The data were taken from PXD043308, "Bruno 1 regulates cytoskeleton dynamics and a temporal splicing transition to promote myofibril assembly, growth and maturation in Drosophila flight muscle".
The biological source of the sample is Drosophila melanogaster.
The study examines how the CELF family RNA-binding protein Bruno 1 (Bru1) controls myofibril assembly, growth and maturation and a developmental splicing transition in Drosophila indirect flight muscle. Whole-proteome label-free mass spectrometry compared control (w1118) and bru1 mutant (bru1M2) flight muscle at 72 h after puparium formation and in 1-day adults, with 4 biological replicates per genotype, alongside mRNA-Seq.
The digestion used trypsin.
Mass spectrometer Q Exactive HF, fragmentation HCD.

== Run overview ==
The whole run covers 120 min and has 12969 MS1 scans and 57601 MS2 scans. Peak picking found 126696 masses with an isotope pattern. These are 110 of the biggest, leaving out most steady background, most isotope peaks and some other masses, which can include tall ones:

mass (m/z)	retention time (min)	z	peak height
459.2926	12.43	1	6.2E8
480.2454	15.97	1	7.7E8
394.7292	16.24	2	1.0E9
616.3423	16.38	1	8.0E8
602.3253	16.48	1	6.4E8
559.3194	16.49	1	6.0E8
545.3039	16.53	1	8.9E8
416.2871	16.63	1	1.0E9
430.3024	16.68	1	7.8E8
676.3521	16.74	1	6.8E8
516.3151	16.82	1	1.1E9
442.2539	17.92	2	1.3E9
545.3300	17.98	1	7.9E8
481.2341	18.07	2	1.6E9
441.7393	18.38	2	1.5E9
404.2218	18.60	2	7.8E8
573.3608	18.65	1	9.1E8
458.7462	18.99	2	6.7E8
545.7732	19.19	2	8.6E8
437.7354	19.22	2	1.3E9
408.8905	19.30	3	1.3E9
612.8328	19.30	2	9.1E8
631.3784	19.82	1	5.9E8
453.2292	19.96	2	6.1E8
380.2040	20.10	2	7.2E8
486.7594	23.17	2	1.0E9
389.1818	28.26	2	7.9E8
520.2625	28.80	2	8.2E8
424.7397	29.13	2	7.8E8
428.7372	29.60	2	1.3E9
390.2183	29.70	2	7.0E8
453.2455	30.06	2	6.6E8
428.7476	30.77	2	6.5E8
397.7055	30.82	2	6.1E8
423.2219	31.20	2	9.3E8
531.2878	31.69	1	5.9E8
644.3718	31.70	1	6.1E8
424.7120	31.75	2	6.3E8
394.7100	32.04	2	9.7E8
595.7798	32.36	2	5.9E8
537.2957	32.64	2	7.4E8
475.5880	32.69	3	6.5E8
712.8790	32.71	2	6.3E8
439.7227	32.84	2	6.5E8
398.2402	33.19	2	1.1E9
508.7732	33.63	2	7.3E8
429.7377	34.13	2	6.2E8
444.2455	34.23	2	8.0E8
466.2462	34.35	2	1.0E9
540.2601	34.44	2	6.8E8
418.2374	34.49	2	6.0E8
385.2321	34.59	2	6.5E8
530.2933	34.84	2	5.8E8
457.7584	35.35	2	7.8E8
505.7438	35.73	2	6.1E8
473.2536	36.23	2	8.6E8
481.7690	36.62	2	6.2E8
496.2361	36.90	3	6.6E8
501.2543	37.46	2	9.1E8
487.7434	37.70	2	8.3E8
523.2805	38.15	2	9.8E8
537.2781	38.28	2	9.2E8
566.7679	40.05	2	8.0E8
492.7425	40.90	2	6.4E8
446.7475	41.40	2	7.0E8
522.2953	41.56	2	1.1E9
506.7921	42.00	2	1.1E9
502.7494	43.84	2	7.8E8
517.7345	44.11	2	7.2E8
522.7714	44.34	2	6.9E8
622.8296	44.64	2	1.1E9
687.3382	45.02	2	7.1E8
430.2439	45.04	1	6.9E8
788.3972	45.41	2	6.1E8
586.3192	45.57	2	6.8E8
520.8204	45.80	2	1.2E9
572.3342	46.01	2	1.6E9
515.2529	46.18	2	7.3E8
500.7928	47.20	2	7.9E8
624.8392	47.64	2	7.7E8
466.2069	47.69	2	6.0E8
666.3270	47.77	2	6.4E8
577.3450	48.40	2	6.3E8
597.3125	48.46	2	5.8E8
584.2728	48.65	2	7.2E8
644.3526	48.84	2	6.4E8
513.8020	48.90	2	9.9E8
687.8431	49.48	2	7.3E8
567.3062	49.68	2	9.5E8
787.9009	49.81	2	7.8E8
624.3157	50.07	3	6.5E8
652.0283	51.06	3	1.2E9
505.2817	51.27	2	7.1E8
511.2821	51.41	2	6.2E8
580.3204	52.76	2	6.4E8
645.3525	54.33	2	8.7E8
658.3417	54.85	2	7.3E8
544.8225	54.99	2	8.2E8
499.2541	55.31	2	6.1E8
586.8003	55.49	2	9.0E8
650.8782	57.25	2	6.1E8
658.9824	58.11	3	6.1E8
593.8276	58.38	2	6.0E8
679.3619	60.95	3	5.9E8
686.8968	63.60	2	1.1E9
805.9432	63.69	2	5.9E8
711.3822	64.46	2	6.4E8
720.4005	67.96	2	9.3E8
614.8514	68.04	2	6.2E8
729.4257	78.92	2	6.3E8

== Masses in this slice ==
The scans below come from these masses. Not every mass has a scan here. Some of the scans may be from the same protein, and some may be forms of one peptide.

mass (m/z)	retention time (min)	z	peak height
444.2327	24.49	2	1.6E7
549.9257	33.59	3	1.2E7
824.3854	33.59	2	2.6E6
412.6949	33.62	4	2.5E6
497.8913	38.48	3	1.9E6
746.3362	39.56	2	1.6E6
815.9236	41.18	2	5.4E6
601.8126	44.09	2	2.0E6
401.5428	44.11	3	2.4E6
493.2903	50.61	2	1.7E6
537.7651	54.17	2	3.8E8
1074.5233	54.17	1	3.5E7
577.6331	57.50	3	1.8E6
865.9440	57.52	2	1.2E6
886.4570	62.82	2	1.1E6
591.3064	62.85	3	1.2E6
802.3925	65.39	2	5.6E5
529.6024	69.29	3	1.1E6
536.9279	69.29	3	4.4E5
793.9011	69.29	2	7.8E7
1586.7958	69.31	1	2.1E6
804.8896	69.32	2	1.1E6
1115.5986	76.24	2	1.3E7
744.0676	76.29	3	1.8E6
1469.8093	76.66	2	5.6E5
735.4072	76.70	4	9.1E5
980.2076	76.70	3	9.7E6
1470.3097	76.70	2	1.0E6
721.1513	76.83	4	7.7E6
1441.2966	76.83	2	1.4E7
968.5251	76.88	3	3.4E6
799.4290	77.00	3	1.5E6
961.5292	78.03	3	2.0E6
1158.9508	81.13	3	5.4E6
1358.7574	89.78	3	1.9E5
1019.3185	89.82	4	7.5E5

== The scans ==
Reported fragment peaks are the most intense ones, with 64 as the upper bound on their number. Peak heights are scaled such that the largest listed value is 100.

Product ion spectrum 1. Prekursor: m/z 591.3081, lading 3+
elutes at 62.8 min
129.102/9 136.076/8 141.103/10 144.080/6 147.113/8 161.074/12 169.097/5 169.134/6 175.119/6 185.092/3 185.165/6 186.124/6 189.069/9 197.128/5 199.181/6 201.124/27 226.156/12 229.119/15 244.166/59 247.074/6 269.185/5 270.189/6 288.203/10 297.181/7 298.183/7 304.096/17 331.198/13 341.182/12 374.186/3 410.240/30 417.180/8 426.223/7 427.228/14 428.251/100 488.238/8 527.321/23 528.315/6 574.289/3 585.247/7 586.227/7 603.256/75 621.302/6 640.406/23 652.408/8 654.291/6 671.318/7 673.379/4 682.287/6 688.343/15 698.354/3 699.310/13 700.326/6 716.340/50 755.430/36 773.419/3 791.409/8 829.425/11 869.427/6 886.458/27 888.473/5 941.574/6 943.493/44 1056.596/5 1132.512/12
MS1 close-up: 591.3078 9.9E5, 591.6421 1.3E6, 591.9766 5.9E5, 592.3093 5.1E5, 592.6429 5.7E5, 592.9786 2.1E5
Putative peptide: (cam)-KGMNDLLGMDLVPSPK
Certainty: toss-up, 40%
Could also be: K(cam)GMNDLLGMDLVPSPK, long shot, 35%; anything else, long shot, 25%
Protein: Cytochrome c oxidase subunit 5A, mitochondrial (COX5A, Q94514), if the peptide is right
Peaks accounted for, taking the likeliest candidate:
  129.102 y1-H2O
  147.113 y1
  161.074 int. GM-CO
  169.134 int. VP-CO
  185.092 int. PS
  186.124 b1
  189.069 int. GM
  197.128 int. VP
  201.124 int. DL-CO
  226.156 y2-H2O
  229.119 int. DL
  244.166 y2
  247.074 int. MD
  304.096 int. GMD
  331.198 y3
  374.186 b3
  410.240 y4-H2O
  417.180 int. LGMD
  428.251 y4
  527.321 y5
  585.247 b5-H2O
  586.227 b5-NH3
  603.256 b5
  640.406 y6
  688.343 a6
  699.310 b6-NH3
  716.340 b6
  755.430 y7
  829.425 b7
  869.427 b8-NH3
  886.458 precursor++
  943.493 y9
  1132.512 b10

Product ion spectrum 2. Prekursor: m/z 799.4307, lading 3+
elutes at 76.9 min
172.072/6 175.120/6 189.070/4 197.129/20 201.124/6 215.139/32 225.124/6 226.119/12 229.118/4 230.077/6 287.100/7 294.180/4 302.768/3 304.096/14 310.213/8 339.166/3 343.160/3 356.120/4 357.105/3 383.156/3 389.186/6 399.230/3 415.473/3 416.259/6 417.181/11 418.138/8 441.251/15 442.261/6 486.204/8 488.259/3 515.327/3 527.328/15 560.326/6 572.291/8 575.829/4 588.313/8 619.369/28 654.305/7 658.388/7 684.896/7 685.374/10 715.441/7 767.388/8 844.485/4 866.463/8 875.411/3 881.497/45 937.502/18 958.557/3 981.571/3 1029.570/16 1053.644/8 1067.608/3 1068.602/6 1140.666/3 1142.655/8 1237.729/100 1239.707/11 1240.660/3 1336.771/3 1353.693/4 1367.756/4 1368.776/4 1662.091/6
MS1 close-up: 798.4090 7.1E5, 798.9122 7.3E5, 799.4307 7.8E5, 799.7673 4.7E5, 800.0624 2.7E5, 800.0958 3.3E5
Putative peptide: GMNDLLGMDLVPSPK(cam)IIEAGLR
Certainty: toss-up, 40%
Could also be: anything else, toss-up, 60%
Protein: Cytochrome c oxidase subunit 5A, mitochondrial (COX5A, Q94514), if the peptide is right
Peaks accounted for:
  175.120 y1
  189.070 b2
  304.096 int. GMD
  310.213 int. LVP
  343.160 int. NDL
  399.230 y4-NH3
  416.259 y4
  417.181 int. LGMD
  418.138 b4
  527.328 y9++
  619.369 y11++
  658.388 y6
  981.571 y18-NH3++
  1053.644 y9
  1140.666 y10
  1237.729 y11
  1336.771 y12

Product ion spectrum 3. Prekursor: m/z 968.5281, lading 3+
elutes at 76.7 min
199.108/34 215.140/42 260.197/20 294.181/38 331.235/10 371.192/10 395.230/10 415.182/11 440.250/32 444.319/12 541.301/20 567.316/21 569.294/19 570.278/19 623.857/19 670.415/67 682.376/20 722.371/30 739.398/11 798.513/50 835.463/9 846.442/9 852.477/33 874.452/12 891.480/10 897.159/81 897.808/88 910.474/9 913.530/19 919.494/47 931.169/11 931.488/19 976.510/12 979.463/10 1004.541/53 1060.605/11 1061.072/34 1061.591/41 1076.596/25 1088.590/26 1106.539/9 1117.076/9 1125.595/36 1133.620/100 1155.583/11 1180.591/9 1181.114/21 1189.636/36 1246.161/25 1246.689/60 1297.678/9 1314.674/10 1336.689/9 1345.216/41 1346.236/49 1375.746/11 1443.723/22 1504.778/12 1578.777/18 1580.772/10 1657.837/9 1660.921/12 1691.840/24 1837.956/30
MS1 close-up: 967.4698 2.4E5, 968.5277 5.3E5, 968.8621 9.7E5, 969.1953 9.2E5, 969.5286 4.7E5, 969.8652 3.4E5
Putative peptide: no confident match

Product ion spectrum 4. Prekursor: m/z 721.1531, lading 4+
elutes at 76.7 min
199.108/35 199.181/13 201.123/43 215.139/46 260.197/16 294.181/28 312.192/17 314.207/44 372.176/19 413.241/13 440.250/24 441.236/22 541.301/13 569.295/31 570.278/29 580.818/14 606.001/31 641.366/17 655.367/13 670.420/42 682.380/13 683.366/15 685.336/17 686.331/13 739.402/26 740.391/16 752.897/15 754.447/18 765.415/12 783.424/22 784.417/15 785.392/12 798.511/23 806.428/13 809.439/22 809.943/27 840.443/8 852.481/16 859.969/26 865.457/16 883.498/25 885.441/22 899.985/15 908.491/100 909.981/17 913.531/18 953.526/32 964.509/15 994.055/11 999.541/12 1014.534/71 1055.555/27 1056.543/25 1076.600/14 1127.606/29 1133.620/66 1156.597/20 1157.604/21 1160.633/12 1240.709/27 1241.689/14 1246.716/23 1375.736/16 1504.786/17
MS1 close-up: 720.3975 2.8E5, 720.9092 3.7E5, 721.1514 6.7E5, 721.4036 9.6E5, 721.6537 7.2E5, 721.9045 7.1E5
Putative peptide: ITPTLQELGIPTIEELGYDKPELALK
Certainty: near certain, 98%
Protein: Cytochrome c oxidase subunit 5A, mitochondrial (COX5A, Q94514)
Peaks accounted for:
  199.108 int. TP
  215.139 b2
  260.197 y2
  294.181 b3-H2O
  312.192 b3
  314.207 y3-NH3
  372.176 int. IEE
  413.241 b4
  440.250 int. PTLQ
  441.236 int. PTIE
  569.295 int. PTLQE
  570.278 int. PTIEE
  606.001 y16+++
  670.420 y6
  682.380 int. PTLQEL
  683.366 int. PTIEEL
  752.897 y13++
  765.415 b7-H2O
  783.424 b7
  798.511 y7
  809.439 y14++
  809.943 y14++ isotope
  859.969 y15++
  899.985 y16-NH3++
  908.491 y16++
  913.531 y8
  953.526 b9
  1076.600 y9
  1133.620 y10
  1246.716 y11
  1375.736 y12
  1504.786 y13
Likely interfering peptide: VALTGLTVAEYFR/2 at m/z 720.40, with y5 685.336, y7 885.441, y9 1055.555, y10 1156.597

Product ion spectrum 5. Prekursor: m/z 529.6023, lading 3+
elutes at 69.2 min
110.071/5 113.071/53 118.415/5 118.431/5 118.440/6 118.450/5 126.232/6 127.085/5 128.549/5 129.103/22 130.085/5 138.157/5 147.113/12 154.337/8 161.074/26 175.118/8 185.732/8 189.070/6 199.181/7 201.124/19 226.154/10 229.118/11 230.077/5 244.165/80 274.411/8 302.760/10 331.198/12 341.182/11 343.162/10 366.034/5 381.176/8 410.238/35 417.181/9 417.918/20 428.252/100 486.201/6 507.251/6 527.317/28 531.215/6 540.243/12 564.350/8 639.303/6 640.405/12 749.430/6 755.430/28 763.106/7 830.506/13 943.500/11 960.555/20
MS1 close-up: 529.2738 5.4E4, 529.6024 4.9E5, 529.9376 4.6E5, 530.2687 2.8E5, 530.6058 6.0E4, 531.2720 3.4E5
Putative peptide: GMNDLLGMDLVPSPK
Certainty: near certain, 99%
Protein: Cytochrome c oxidase subunit 5A, mitochondrial (COX5A, Q94514)
Peaks accounted for:
  129.103 y1-H2O
  130.085 y1-NH3
  147.113 y1
  161.074 a2
  189.070 b2
  201.124 int. DL-CO
  226.154 y2-H2O
  229.118 int. DL
  230.077 int. ND
  244.165 y2
  331.198 y3
  343.162 int. NDL
  410.238 y4-H2O
  417.181 int. LGMD
  428.252 y4
  527.317 y5
  640.405 y6
  755.430 y7
  943.500 y9

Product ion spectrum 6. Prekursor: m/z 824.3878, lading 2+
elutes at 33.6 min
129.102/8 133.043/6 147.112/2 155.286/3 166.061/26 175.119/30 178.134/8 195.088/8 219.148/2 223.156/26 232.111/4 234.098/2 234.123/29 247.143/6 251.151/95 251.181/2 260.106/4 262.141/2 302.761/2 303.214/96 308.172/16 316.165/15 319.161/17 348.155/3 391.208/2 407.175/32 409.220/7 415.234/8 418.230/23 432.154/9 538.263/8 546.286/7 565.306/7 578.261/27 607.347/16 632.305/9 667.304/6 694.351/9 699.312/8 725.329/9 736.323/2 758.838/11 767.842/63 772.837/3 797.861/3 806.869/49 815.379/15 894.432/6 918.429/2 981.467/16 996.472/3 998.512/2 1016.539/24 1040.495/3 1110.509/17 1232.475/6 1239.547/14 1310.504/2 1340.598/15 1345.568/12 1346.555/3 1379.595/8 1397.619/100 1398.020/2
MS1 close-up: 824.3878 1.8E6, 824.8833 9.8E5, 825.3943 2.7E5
Putative peptide: LHGTEESAEEFDKR
Certainty: near certain, 99%
Protein: Cytochrome c oxidase subunit 5A, mitochondrial (COX5A, Q94514)
Peaks accounted for:
  175.119 y1
  195.088 int. HG
  223.156 a2
  251.151 b2
  303.214 y2
  308.172 b3
  391.208 b4-H2O
  409.220 b4
  538.263 b5
  565.306 y4
  667.304 b6
  694.351 y5
  699.312 y12++
  736.323 b7-H2O
  758.838 y13-H2O++
  767.842 y13++
  815.379 precursor-H2O++
  894.432 y7
  981.467 y8
  1110.509 y9
  1239.547 y10
  1340.598 y11
  1397.619 y12

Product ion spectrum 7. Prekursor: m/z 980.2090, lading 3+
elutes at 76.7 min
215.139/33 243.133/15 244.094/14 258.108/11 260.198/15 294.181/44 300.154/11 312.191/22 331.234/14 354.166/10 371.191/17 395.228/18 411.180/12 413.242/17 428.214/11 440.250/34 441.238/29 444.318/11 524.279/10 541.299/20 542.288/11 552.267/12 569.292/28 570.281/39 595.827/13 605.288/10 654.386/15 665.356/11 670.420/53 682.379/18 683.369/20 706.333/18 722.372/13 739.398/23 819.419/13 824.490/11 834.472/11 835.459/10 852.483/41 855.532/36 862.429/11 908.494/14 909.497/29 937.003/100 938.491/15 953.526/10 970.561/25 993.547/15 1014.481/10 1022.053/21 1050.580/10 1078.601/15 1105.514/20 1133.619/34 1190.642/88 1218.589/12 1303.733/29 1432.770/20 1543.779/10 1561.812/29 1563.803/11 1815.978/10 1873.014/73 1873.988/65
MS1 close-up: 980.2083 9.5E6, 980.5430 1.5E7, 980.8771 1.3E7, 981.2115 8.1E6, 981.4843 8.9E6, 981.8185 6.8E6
Relative to scan 4, the neutral mass is about 57.02 Da heavier. Shared peaks include that scan's b2, b3, b4, b9, y2 and y6. Shifted by that mass: scan 4's y7 to 855.532, y8 to 970.561, y9 to 1133.619, y10 to 1190.642, y11 to 1303.733.
Putative peptide: ITPTLQELGIPTIEELGYDK(cam)PELALK
Certainty: very likely, 90%
Protein: Cytochrome c oxidase subunit 5A, mitochondrial (COX5A, Q94514)
Peaks accounted for:
  215.139 b2
  243.133 int. EL
  258.108 int. QE
  260.198 y2
  294.181 b3-H2O
  300.154 int. TPT
  312.191 b3
  331.234 y3
  371.191 int. LQE
  395.228 b4-H2O
  413.242 b4
  428.214 int. QELG
  440.250 int. PTLQ
  441.238 int. PTIE
  444.318 y4
  569.292 int. PTLQE
  570.281 int. PTIEE
  595.827 y10++
  654.386 b6
  670.420 y6
  682.379 int. PTLQEL
  855.532 y7
  937.003 y16++
  953.526 b9
  970.561 y8
  993.547 y17++
  1022.053 y18++
  1078.601 y19++
  1133.619 y9
  1190.642 y10
  1303.733 y11
  1432.770 y12
  1543.779 y13-H2O
  1561.812 y13
  1873.014 y16

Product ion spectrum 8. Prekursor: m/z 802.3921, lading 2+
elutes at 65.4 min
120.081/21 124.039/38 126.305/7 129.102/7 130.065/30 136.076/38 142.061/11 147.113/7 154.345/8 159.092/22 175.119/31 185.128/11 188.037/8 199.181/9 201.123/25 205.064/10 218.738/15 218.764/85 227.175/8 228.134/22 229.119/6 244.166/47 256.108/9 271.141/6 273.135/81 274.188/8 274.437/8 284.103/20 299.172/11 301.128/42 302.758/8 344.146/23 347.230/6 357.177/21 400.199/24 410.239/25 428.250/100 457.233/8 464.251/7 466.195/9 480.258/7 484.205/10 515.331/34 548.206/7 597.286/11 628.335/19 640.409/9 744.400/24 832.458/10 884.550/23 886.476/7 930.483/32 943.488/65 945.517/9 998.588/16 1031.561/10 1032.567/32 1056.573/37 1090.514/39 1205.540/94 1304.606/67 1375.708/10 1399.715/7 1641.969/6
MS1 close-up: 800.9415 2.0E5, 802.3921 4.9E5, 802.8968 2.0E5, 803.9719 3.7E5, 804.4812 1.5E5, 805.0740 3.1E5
Against scan 5, this peptide measures about 16.98 Da heavier. The peaks in common include scan 5's y1, y2, y4, y6 and y9.
Putative peptide: GM(ox)N(deam)DLLGMDLVPSPK
Certainty: very likely, 95%
Protein: Cytochrome c oxidase subunit 5A, mitochondrial (COX5A, Q94514)
Peaks accounted for:
  129.102 y1-H2O
  147.113 y1
  205.064 b2
  244.166 y2
  344.146 int. N(deam)DL
  410.239 y4-H2O
  428.250 y4
  484.205 b5-CH4SO
  548.206 b5
  597.286 b6-CH4SO
  640.409 y6
  886.476 y8
  943.488 y9
  1056.573 y10
  1399.715 y13

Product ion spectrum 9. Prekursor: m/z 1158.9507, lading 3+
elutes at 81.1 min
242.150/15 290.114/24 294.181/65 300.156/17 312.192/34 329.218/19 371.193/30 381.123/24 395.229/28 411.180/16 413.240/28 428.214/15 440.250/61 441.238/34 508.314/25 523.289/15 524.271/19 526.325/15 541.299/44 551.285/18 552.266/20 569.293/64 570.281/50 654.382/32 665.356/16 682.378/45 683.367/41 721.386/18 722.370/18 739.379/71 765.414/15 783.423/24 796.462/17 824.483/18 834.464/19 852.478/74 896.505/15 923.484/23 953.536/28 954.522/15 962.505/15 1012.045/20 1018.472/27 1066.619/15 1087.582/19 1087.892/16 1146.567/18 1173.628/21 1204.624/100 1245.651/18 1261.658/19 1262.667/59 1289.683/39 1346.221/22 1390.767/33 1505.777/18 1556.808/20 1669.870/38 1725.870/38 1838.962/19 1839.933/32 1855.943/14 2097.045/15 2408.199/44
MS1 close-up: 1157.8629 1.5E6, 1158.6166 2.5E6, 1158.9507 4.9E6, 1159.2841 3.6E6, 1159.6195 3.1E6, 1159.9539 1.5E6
Putative peptide: ITPTLQELGIPTIEELGYDKPELALK(cm)SVYDA
Certainty: long shot, 20%
Could also be: ITPTLQELGIPTIEELGYDK(cm)PELALKSVYDA, long shot, 10%; anything else, likely, 70%
Protein: Cytochrome c oxidase subunit 5A, mitochondrial (COX5A, Q94514), if the peptide is right
Peaks accounted for, taking the likeliest candidate:
  294.181 b3-H2O
  300.156 int. TPT
  312.192 b3
  371.193 int. LQE
  395.229 b4-H2O
  413.240 b4
  428.214 int. QELG
  440.250 int. PTLQ
  441.238 int. PTIE
  508.314 b5-H2O
  526.325 b5
  569.293 int. PTLQE
  570.281 int. PTIEE
  654.382 b6
  682.378 int. PTLQEL
  765.414 b7-H2O
  783.423 b7
  896.505 b8
  953.536 b9
  1066.619 b10
  1245.651 y11-H2O
  1261.658 y22++
  1839.933 y16

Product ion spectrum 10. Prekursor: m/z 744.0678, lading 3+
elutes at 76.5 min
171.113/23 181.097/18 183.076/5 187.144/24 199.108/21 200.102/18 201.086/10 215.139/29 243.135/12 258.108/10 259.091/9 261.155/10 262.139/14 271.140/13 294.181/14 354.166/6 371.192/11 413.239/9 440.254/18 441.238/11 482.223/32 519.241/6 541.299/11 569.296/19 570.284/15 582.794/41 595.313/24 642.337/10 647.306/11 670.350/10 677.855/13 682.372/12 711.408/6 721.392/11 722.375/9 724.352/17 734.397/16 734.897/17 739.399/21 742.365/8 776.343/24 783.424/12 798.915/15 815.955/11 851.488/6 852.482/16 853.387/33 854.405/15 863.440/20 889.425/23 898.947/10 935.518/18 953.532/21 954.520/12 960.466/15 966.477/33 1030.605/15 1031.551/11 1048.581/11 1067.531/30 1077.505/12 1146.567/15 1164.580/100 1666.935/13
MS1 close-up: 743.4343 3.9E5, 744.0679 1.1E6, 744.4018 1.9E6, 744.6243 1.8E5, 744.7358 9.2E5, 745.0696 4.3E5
Compared with scan 4, this peptide measures about 651.40 Da lighter. The peaks in common include that scan's b2, b4, b7 and b9. Moved by the same mass, divided by the ion's charge: that scan's y10 to 482.223 (y4 here), y11 to 595.313 (y5 here), y13 to 853.387 (y7 here), y16++ to 582.794 (y10++ here).
Putative peptide: ITPTLQELGIPTIEELGYDK
Certainty: near certain, 99%
Protein: Cytochrome c oxidase subunit 5A, mitochondrial (COX5A, Q94514)
Peaks accounted for:
  171.113 int. LG
  181.097 int. TP-H2O
  187.144 a2
  199.108 int. TP
  215.139 b2
  243.135 int. EL
  258.108 int. QE
  259.091 int. EE
  262.139 y2
  294.181 b3-H2O
  354.166 y6-NH3++
  371.192 int. LQE
  413.239 b4
  482.223 y4
  569.296 int. PTLQE
  582.794 y10++
  595.313 y5
  682.372 int. PTLQEL
  724.352 y6
  783.424 b7
  853.387 y7
  935.518 b9-H2O
  953.532 b9
  966.477 y8
  1067.531 y9
  1146.567 y10-H2O
  1164.580 y10

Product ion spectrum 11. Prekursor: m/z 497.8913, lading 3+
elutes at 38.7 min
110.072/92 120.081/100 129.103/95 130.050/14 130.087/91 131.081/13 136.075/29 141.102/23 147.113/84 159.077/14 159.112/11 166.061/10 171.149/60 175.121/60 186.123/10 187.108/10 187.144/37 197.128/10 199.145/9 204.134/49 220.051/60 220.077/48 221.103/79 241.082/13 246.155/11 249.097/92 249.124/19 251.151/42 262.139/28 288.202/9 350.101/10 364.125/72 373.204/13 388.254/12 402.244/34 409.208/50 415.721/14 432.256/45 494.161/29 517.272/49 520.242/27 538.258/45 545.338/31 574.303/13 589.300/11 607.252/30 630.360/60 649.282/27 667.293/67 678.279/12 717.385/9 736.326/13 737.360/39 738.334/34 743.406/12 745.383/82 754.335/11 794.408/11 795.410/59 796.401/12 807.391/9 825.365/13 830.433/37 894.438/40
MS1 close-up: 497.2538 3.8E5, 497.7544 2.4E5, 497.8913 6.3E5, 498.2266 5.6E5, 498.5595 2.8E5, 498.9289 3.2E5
Relative to scan 6, this peptide measures about 156.11 Da lighter. Recurring here: scan 6's b2, b5 and b6. Shifted by that mass: scan 6's y4 to 409.208 (y3 here), y7 to 738.334 (y6 here).
Putative peptide: LHGTEESAEEFDK
Certainty: near certain, 99%
Protein: Cytochrome c oxidase subunit 5A, mitochondrial (COX5A, Q94514)
Peaks accounted for:
  110.072 imm. H
  120.081 imm. F
  129.103 y1-H2O
  130.087 y1-NH3
  147.113 y1
  251.151 b2
  262.139 y2
  409.208 y3
  520.242 b5-H2O
  538.258 b5
  649.282 b6-H2O
  667.293 b6
  736.326 b7-H2O
  738.334 y6
  754.335 b7
  825.365 b8

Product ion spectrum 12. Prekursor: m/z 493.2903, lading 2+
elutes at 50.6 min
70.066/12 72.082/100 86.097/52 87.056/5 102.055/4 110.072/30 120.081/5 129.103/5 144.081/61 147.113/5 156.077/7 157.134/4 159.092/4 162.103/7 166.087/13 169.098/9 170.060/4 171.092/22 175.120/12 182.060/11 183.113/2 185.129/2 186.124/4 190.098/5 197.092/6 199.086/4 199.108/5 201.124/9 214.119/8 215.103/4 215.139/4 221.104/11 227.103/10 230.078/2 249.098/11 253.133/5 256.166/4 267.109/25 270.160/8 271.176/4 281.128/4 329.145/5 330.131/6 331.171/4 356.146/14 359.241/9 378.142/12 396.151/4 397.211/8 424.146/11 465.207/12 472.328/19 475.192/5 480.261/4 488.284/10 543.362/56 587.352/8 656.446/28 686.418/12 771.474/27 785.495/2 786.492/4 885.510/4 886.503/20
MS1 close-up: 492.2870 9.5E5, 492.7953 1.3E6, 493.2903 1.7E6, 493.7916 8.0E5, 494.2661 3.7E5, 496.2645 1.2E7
Putative peptide: VN(deam)DIALAIR
Certainty: very likely, 95%
Protein: Cytochrome c oxidase subunit 5A, mitochondrial (COX5A, Q94514)
Peaks accounted for:
  72.082 imm. V
  86.097 imm. L/I
  157.134 int. IA-CO
  175.120 y1
  185.129 int. IA
  197.092 b2-H2O
  215.103 b2
  256.166 int. ALA
  271.176 y2-NH3
  330.131 b3
  359.241 y3
  472.328 y4
  543.362 y5
  656.446 y6
  771.474 y7
  886.503 y8

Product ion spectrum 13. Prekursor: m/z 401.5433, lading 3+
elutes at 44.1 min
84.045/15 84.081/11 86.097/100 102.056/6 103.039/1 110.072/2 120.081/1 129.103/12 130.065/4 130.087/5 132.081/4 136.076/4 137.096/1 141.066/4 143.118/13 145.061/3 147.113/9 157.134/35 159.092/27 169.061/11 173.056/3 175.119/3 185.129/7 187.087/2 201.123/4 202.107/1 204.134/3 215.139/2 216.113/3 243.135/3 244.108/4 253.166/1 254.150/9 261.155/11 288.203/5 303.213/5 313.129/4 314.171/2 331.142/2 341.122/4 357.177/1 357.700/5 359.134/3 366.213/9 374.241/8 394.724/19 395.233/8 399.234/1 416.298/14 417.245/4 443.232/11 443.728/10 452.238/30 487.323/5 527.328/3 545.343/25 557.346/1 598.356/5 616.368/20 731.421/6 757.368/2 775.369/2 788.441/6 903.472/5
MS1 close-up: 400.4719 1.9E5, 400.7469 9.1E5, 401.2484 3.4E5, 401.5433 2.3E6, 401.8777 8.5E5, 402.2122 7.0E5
Putative peptide: EGIDGWEIRK
Certainty: near certain, 99%
Protein: Cytochrome c oxidase subunit 5A, mitochondrial (COX5A, Q94514)
Peaks accounted for:
  84.045 imm. E-H2O
  84.081 imm. K-NH3
  86.097 imm. L/I
  102.056 a1
  129.103 y1-H2O
  130.087 y1-NH3
  145.061 int. DG-CO
  147.113 y1
  159.092 imm. W
  169.061 b2-H2O
  173.056 int. DG
  215.139 int. EI-CO
  216.113 int. GW-CO
  243.135 int. EI
  244.108 int. GW
  303.213 y2
  357.700 y5-NH3++
  359.134 int. DGW
  366.213 y5++
  394.724 y6++
  399.234 int. EIR
  416.298 y3
  443.232 y7-H2O++
  443.728 y7-NH3++
  452.238 y7++
  527.328 y4-H2O
  545.343 y4
  731.421 y5
  788.441 y6
  903.472 y7
Likely interfering peptide: AIELLGGK/2 at m/z 400.75, with b2 185.129, y2 204.134, y3 261.155, b3 314.171, y4 374.241, y5 487.323, y6 616.368

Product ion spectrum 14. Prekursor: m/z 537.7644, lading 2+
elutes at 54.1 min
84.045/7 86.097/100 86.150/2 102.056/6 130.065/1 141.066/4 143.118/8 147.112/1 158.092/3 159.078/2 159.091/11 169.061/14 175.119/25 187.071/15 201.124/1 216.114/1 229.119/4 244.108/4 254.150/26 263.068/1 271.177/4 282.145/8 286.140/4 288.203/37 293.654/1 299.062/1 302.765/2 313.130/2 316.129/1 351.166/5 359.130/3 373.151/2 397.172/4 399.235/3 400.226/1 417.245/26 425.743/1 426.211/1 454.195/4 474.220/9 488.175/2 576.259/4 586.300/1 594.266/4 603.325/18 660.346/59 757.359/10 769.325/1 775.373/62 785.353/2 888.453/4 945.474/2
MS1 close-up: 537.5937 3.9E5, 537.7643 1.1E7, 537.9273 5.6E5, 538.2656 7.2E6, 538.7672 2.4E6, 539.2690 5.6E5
Relative to scan 13, the neutral mass is about 128.09 Da lighter. Shifted by that mass: that scan's y2 to 175.119 (y1 here), y3 to 288.203 (y2 here), y4 to 417.245 (y3 here), y5 to 603.325 (y4 here), y6 to 660.346 (y5 here).
Putative peptide: EGIDGWEIR
Certainty: near certain, 99%
Protein: Cytochrome c oxidase subunit 5A, mitochondrial (COX5A, Q94514)
Peaks accounted for:
  84.045 imm. E-H2O
  86.097 imm. L/I
  102.056 a1
  158.092 y1-NH3
  159.078 a2
  159.091 imm. W
  169.061 b2-H2O
  175.119 y1
  187.071 b2
  201.124 int. ID-CO
  216.114 int. GW-CO
  229.119 int. ID
  244.108 int. GW
  271.177 y2-NH3
  282.145 b3-H2O
  286.140 int. GID
  288.203 y2
  293.654 y4-NH3++
  316.129 int. WE
  373.151 int. GWE
  397.172 b4-H2O
  399.235 y3-H2O
  417.245 y3
  454.195 b5-H2O
  488.175 int. DGWE
  586.300 y4-NH3
  603.325 y4
  660.346 y5
  757.359 y6-H2O
  775.373 y6
  888.453 y7
  945.474 y8

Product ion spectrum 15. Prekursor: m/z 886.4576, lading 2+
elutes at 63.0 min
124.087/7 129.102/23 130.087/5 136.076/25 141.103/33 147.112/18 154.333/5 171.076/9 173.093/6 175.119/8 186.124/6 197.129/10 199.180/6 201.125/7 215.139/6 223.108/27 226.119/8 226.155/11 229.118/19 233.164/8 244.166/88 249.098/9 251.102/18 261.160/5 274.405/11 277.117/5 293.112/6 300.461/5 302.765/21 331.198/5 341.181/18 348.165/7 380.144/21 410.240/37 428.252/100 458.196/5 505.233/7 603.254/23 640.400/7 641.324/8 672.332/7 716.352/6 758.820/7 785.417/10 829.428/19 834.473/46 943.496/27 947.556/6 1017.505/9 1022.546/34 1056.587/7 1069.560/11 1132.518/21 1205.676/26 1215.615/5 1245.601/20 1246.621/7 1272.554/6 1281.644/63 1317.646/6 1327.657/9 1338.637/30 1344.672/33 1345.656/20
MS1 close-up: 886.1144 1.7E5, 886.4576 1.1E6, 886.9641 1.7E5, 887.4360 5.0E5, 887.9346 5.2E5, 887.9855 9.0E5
Against scan 5, this peptide measures about 185.12 Da heavier. The peaks in common include that scan's y1, y2, y3, y4, y6 and y9.
Putative peptide: K(cam)GMNDLLGMDLVPSPK
Certainty: likely, 70%
Could also be: anything else, long shot, 30%
Protein: Cytochrome c oxidase subunit 5A, mitochondrial (COX5A, Q94514), if the peptide is right
Peaks accounted for:
  129.102 y1-H2O
  130.087 y1-NH3
  147.112 y1
  197.129 int. VP
  201.125 int. DL-CO
  226.119 b2-NH3
  226.155 y2-H2O
  229.118 int. DL
  244.166 y2
  331.198 y3
  410.240 y4-H2O
  428.252 y4
  603.254 b5
  640.400 y6
  716.352 b6
  829.428 b7
  943.496 y9
  1017.505 b9
  1056.587 y10
  1132.518 b10
  1245.601 b11
  1327.657 b12-NH3
  1344.672 b12

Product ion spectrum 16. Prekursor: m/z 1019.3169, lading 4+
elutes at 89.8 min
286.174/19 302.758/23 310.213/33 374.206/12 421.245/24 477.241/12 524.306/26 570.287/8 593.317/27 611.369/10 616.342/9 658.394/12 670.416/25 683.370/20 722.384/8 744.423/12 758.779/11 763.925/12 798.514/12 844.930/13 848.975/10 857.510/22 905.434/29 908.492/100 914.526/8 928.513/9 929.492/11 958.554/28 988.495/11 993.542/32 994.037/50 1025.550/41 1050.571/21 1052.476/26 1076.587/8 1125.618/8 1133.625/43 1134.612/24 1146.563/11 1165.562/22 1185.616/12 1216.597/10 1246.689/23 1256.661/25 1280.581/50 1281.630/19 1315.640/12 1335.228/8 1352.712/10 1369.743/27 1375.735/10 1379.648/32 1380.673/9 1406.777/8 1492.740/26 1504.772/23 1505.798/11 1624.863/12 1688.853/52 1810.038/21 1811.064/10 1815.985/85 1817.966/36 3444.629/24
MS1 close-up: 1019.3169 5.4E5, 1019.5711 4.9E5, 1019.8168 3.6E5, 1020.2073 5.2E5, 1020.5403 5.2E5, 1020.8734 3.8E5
Putative peptide: ATLYPYLLEKITPTLQELGIPTIEELGYDKPELALK picked at isotope +1
Certainty: very likely, 90%
Protein: Cytochrome c oxidase subunit 5A, mitochondrial (COX5A, Q94514)
Peaks accounted for:
  286.174 b3
  374.206 int. LYP
  524.306 int. PELAL
  670.416 y6
  744.423 int. PYLLEK
  798.514 y7
  908.492 y16++
  914.526 b16-H2O++
  993.542 y18++
  994.037 y18++ isotope
  1076.587 y9
  1133.625 y10
  1246.689 y11
  1375.735 y12
  1406.777 b12
  1504.772 y13
  1815.985 y16

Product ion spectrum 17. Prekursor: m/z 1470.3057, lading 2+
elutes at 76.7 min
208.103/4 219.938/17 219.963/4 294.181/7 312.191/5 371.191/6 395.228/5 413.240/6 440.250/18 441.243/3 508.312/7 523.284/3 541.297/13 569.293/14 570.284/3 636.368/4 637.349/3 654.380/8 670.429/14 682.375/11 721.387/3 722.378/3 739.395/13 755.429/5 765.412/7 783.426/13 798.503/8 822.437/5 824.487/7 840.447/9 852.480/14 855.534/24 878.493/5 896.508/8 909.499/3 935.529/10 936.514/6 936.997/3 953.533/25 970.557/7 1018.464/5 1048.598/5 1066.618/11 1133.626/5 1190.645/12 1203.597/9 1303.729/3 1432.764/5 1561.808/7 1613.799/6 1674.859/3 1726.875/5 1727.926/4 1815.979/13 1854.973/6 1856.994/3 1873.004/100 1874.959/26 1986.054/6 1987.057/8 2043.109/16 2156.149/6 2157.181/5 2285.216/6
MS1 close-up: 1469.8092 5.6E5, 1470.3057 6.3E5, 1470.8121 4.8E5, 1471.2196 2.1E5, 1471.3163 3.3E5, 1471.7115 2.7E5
Putative peptide: no confident match

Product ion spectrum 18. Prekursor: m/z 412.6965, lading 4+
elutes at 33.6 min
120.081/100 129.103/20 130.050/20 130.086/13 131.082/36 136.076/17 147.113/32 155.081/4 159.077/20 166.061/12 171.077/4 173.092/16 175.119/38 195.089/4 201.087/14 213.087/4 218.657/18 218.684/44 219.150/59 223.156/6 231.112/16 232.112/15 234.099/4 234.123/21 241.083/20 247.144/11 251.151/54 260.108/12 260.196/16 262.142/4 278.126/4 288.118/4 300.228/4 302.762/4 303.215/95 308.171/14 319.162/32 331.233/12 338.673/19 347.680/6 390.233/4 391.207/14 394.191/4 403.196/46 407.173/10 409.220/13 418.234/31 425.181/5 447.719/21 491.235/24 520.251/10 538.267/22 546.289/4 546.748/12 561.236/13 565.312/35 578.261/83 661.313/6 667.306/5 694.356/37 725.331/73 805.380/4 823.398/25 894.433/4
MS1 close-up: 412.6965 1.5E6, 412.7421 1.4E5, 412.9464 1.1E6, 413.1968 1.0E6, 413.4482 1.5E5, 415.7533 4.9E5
Same neutral mass as scan 6, in a different charge state and at about the same time. The peaks in common include that scan's b4, b5, b6, y1, y2, y4, y5 and y7.
Putative peptide: LHGTEESAEEFDKR
Certainty: near certain, 99%
Protein: Cytochrome c oxidase subunit 5A, mitochondrial (COX5A, Q94514)
Peaks accounted for:
  120.081 imm. F
  131.082 int. GT-CO
  159.077 int. GT
  173.092 int. AE-CO
  175.119 y1
  195.089 int. HG
  201.087 int. AE
  223.156 a2
  251.151 b2
  288.118 int. GTE
  303.215 y2
  308.171 b3
  338.673 y5-H2O++
  347.680 y5++
  391.207 b4-H2O
  403.196 y6-H2O++
  409.220 b4
  425.181 int. HGTE
  447.719 y7++
  491.235 y8++
  520.251 b5-H2O
  538.267 b5
  546.748 y9-H2O++
  565.312 y4
  667.306 b6
  694.356 y5
  805.380 y6-H2O
  823.398 y6
  894.433 y7

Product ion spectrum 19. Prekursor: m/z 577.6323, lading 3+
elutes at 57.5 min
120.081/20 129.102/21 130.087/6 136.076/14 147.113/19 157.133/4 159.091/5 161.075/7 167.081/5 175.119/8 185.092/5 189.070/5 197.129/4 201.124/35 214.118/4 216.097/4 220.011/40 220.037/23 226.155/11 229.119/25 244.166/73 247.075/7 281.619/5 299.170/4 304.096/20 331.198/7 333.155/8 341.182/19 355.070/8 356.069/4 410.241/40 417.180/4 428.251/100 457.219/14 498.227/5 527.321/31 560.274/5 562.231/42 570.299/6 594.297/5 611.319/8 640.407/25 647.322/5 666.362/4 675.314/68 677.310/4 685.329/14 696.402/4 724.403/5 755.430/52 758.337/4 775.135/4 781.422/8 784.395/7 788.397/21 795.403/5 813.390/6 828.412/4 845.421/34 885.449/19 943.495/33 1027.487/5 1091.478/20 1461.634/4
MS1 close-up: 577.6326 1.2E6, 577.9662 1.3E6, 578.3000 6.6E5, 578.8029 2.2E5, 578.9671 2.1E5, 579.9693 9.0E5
Relative to scan 8, the neutral mass is about 127.11 Da heavier. The peaks in common include scan 8's y1, y2, y4, y6 and y9. Moved by the same mass: scan 8's b5 to 675.314 (b6 here).
Putative peptide: KGM(ox)NDLLGMDLVPSPK
Certainty: near certain, 99%
Protein: Cytochrome c oxidase subunit 5A, mitochondrial (COX5A, Q94514)
Peaks accounted for:
  129.102 y1-H2O
  130.087 y1-NH3
  147.113 y1
  161.075 int. GM-CO
  167.081 b3++
  185.092 int. PS
  189.070 int. GM
  197.129 int. VP
  201.124 int. DL-CO
  226.155 y2-H2O
  229.119 int. DL
  244.166 y2
  247.075 int. MD
  281.619 b5++
  304.096 int. GMD
  331.198 y3
  333.155 b3
  410.241 y4-H2O
  417.180 int. LGMD
  428.251 y4
  527.321 y5
  562.231 b5
  611.319 b6-CH4SO
  640.407 y6
  647.322 a6
  675.314 b6
  724.403 b7-CH4SO
  755.430 y7
  781.422 b8-CH4SO
  788.397 b7
  845.421 b8
  943.495 y9
  1027.487 b10-CH4SO
  1091.478 b10

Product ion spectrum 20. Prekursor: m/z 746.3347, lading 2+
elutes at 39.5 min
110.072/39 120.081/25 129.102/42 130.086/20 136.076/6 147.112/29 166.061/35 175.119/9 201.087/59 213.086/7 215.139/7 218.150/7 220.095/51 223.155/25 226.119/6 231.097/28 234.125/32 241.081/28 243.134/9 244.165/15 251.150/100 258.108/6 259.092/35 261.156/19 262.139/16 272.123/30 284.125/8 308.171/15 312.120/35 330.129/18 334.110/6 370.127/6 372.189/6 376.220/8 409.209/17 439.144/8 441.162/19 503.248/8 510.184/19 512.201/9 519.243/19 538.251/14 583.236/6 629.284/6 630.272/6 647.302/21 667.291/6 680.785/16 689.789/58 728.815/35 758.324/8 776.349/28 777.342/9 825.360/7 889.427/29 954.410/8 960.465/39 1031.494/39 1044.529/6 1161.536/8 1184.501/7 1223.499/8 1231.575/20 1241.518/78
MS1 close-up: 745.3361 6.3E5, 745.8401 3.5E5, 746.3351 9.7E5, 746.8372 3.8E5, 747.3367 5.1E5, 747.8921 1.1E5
The same neutral mass as scan 11, in a different charge state. Recurring here: that scan's b2, b6, b8, y1, y2 and y3.
Putative peptide: LHGTEESAEEFDK
Certainty: near certain, 99%
Protein: Cytochrome c oxidase subunit 5A, mitochondrial (COX5A, Q94514)
Peaks accounted for:
  110.072 imm. H
  120.081 imm. F
  129.102 y1-H2O
  130.086 y1-NH3
  147.112 y1
  223.155 a2
  251.150 b2
  262.139 y2
  308.171 b3
  312.120 int. AEE-H2O
  330.129 int. AEE
  409.209 y3
  538.251 y4
  667.291 b6
  680.785 y12-H2O++
  689.789 y12++
  825.360 b8
  954.410 b9
  1184.501 y10
  1223.499 y11-H2O
  1241.518 y11

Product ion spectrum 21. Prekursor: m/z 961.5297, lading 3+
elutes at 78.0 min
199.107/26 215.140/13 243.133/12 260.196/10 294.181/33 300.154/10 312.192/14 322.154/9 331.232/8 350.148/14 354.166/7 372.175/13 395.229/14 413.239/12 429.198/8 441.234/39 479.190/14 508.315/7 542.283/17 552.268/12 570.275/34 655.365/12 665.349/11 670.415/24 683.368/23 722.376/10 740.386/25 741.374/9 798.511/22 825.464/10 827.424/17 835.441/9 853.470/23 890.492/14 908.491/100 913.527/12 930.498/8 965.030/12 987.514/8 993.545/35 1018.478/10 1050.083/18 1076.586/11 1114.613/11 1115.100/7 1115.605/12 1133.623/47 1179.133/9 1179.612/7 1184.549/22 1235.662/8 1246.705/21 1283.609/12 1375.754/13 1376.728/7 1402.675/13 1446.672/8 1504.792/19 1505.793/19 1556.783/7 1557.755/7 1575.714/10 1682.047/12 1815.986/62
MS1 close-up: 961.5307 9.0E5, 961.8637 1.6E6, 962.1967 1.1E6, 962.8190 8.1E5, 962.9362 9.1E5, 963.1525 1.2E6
Against scan 4, the neutral mass is about 0.98 Da heavier. Recurring here: scan 4's y7, y8, y9, y10, y11, y12, y13 and y16++.
Putative peptide: ITPTLQ(deam)ELGIPTIEELGYDKPELALK
Certainty: near certain, 98%
Protein: Cytochrome c oxidase subunit 5A, mitochondrial (COX5A, Q94514)
Peaks accounted for:
  199.107 int. TP
  215.140 b2
  243.133 int. LQ(deam)
  260.196 y2
  294.181 b3-H2O
  300.154 int. TPT
  312.192 b3
  331.232 y3
  354.166 int. LQ(deam)E-H2O
  372.175 int. LQ(deam)E
  395.229 b4-H2O
  413.239 b4
  429.198 int. Q(deam)ELG
  441.234 int. PTLQ(deam)
  508.315 b5-H2O
  570.275 int. PTLQ(deam)E
  655.365 b6
  670.415 y6
  798.511 y7
  908.491 y16++
  913.527 y8
  965.030 y17++
  993.545 y18++
  1050.083 y19++
  1076.586 y9
  1114.613 y20++
  1115.605 y10-H2O
  1133.623 y10
  1179.133 y21++
  1235.662 y22++
  1246.705 y11
  1375.754 y12
  1376.728 y25-NH3++
  1504.792 y13
  1505.793 y13 isotope
  1815.986 y16

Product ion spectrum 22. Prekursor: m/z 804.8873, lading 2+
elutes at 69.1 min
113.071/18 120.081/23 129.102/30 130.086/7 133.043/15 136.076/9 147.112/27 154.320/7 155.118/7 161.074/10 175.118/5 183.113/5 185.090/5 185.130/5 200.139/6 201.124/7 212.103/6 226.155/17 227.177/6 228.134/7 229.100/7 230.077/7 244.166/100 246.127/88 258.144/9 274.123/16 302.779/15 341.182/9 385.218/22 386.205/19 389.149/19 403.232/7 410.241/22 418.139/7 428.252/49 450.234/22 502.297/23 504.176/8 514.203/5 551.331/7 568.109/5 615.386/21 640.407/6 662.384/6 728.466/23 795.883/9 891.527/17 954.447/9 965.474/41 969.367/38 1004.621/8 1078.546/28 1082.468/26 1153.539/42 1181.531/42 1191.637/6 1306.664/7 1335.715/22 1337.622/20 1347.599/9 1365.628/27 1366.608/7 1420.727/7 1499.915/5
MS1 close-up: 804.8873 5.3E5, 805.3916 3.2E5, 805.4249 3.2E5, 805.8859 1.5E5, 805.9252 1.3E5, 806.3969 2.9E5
Against scan 5, the neutral mass is about 21.97 Da heavier. Recurring here: scan 5's y1, y2, y4 and y6. Shifted by that mass: scan 5's y9 to 965.474.
Putative peptide: GMNDLLGMDLVPSPK + a sodium ion in place of a proton (+21.982 Da) (site open)
Certainty: very likely, 90%
Protein: Cytochrome c oxidase subunit 5A, mitochondrial (COX5A, Q94514)
Peaks accounted for:
  129.102 y1-H2O
  130.086 y1-NH3
  147.112 y1
  161.074 a2
  226.155 y2-H2O
  227.177 int. LL
  230.077 int. ND
  244.166 y2
  410.241 y4-H2O
  418.139 b4
  428.252 y4
  514.203 b5-NH3
  640.407 y6
  795.883 precursor-H2O++
  965.474 y9
  969.367 b9
  1078.546 y10
  1082.468 b10
  1153.539 a11
  1181.531 b11
  1191.637 y11
  1306.664 y12
  1337.622 a13
  1347.599 b13-H2O
  1365.628 b13
  1420.727 y13

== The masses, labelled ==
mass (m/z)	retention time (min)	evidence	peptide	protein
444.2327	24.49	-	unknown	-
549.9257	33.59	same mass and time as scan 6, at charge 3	LHGTEESAEEFDKR	COX5A
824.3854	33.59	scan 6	LHGTEESAEEFDKR	COX5A
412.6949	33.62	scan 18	LHGTEESAEEFDKR	COX5A
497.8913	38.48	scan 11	LHGTEESAEEFDK	COX5A
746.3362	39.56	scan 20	LHGTEESAEEFDK	COX5A
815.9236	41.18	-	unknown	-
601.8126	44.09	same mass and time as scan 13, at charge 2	EGIDGWEIRK	COX5A
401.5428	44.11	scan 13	EGIDGWEIRK	COX5A
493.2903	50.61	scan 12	VN(deam)DIALAIR	COX5A
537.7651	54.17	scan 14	EGIDGWEIR	COX5A
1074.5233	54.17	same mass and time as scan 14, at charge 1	EGIDGWEIR	COX5A
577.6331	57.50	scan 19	KGM(ox)NDLLGMDLVPSPK	COX5A
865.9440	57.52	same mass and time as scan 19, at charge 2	KGM(ox)NDLLGMDLVPSPK	COX5A
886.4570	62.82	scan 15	K(cam)GMNDLLGMDLVPSPK (uncertain)	COX5A, if the peptide is right
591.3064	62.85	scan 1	(cam)-KGMNDLLGMDLVPSPK (only a guess)	COX5A, if the peptide is right
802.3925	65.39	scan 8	GM(ox)N(deam)DLLGMDLVPSPK	COX5A
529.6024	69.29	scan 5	GMNDLLGMDLVPSPK	COX5A
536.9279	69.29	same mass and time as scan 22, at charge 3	GMNDLLGMDLVPSPK with a sodium ion in place of a proton (+21.982 Da) (unlocalised)	COX5A
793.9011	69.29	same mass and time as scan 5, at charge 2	GMNDLLGMDLVPSPK	COX5A
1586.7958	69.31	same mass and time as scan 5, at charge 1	GMNDLLGMDLVPSPK	COX5A
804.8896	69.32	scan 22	GMNDLLGMDLVPSPK plus a sodium ion in place of a proton (+21.982 Da), site not determined	COX5A
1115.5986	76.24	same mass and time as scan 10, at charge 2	ITPTLQELGIPTIEELGYDK	COX5A
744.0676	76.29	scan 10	ITPTLQELGIPTIEELGYDK	COX5A
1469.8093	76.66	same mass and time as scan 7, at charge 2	ITPTLQELGIPTIEELGYDK(cam)PELALK	COX5A
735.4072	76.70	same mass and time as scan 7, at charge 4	ITPTLQELGIPTIEELGYDK(cam)PELALK	COX5A
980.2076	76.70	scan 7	ITPTLQELGIPTIEELGYDK(cam)PELALK	COX5A
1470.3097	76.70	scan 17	unknown	-
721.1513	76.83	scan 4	ITPTLQELGIPTIEELGYDKPELALK	COX5A
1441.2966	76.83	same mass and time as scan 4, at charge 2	ITPTLQELGIPTIEELGYDKPELALK	COX5A
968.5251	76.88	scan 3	unknown	-
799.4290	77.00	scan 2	GMNDLLGMDLVPSPK(cam)IIEAGLR (only a guess)	COX5A, if the peptide is right
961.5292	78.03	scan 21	ITPTLQ(deam)ELGIPTIEELGYDKPELALK	COX5A
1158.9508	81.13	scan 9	ITPTLQELGIPTIEELGYDKPELALK(cm)SVYDA (only a guess)	COX5A, if the peptide is right
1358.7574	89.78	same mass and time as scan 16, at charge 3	ATLYPYLLEKITPTLQELGIPTIEELGYDKPELALK picked at isotope +1	COX5A
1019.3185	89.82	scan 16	ATLYPYLLEKITPTLQELGIPTIEELGYDKPELALK picked at isotope +1	COX5A

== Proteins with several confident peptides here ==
- Scans 4, 5, 6, 7, 8, 10, 11, 12, 13, 14, 16, 18, 19, 20, 21 and 22: 10 peptides of Cytochrome c oxidase subunit 5A, mitochondrial (COX5A, Q94514). These scans cover residues 30-43, 51-75, 87-95 and 109-144 of its 149 residues. Scans 1, 2, 9 and 15 may belong here too.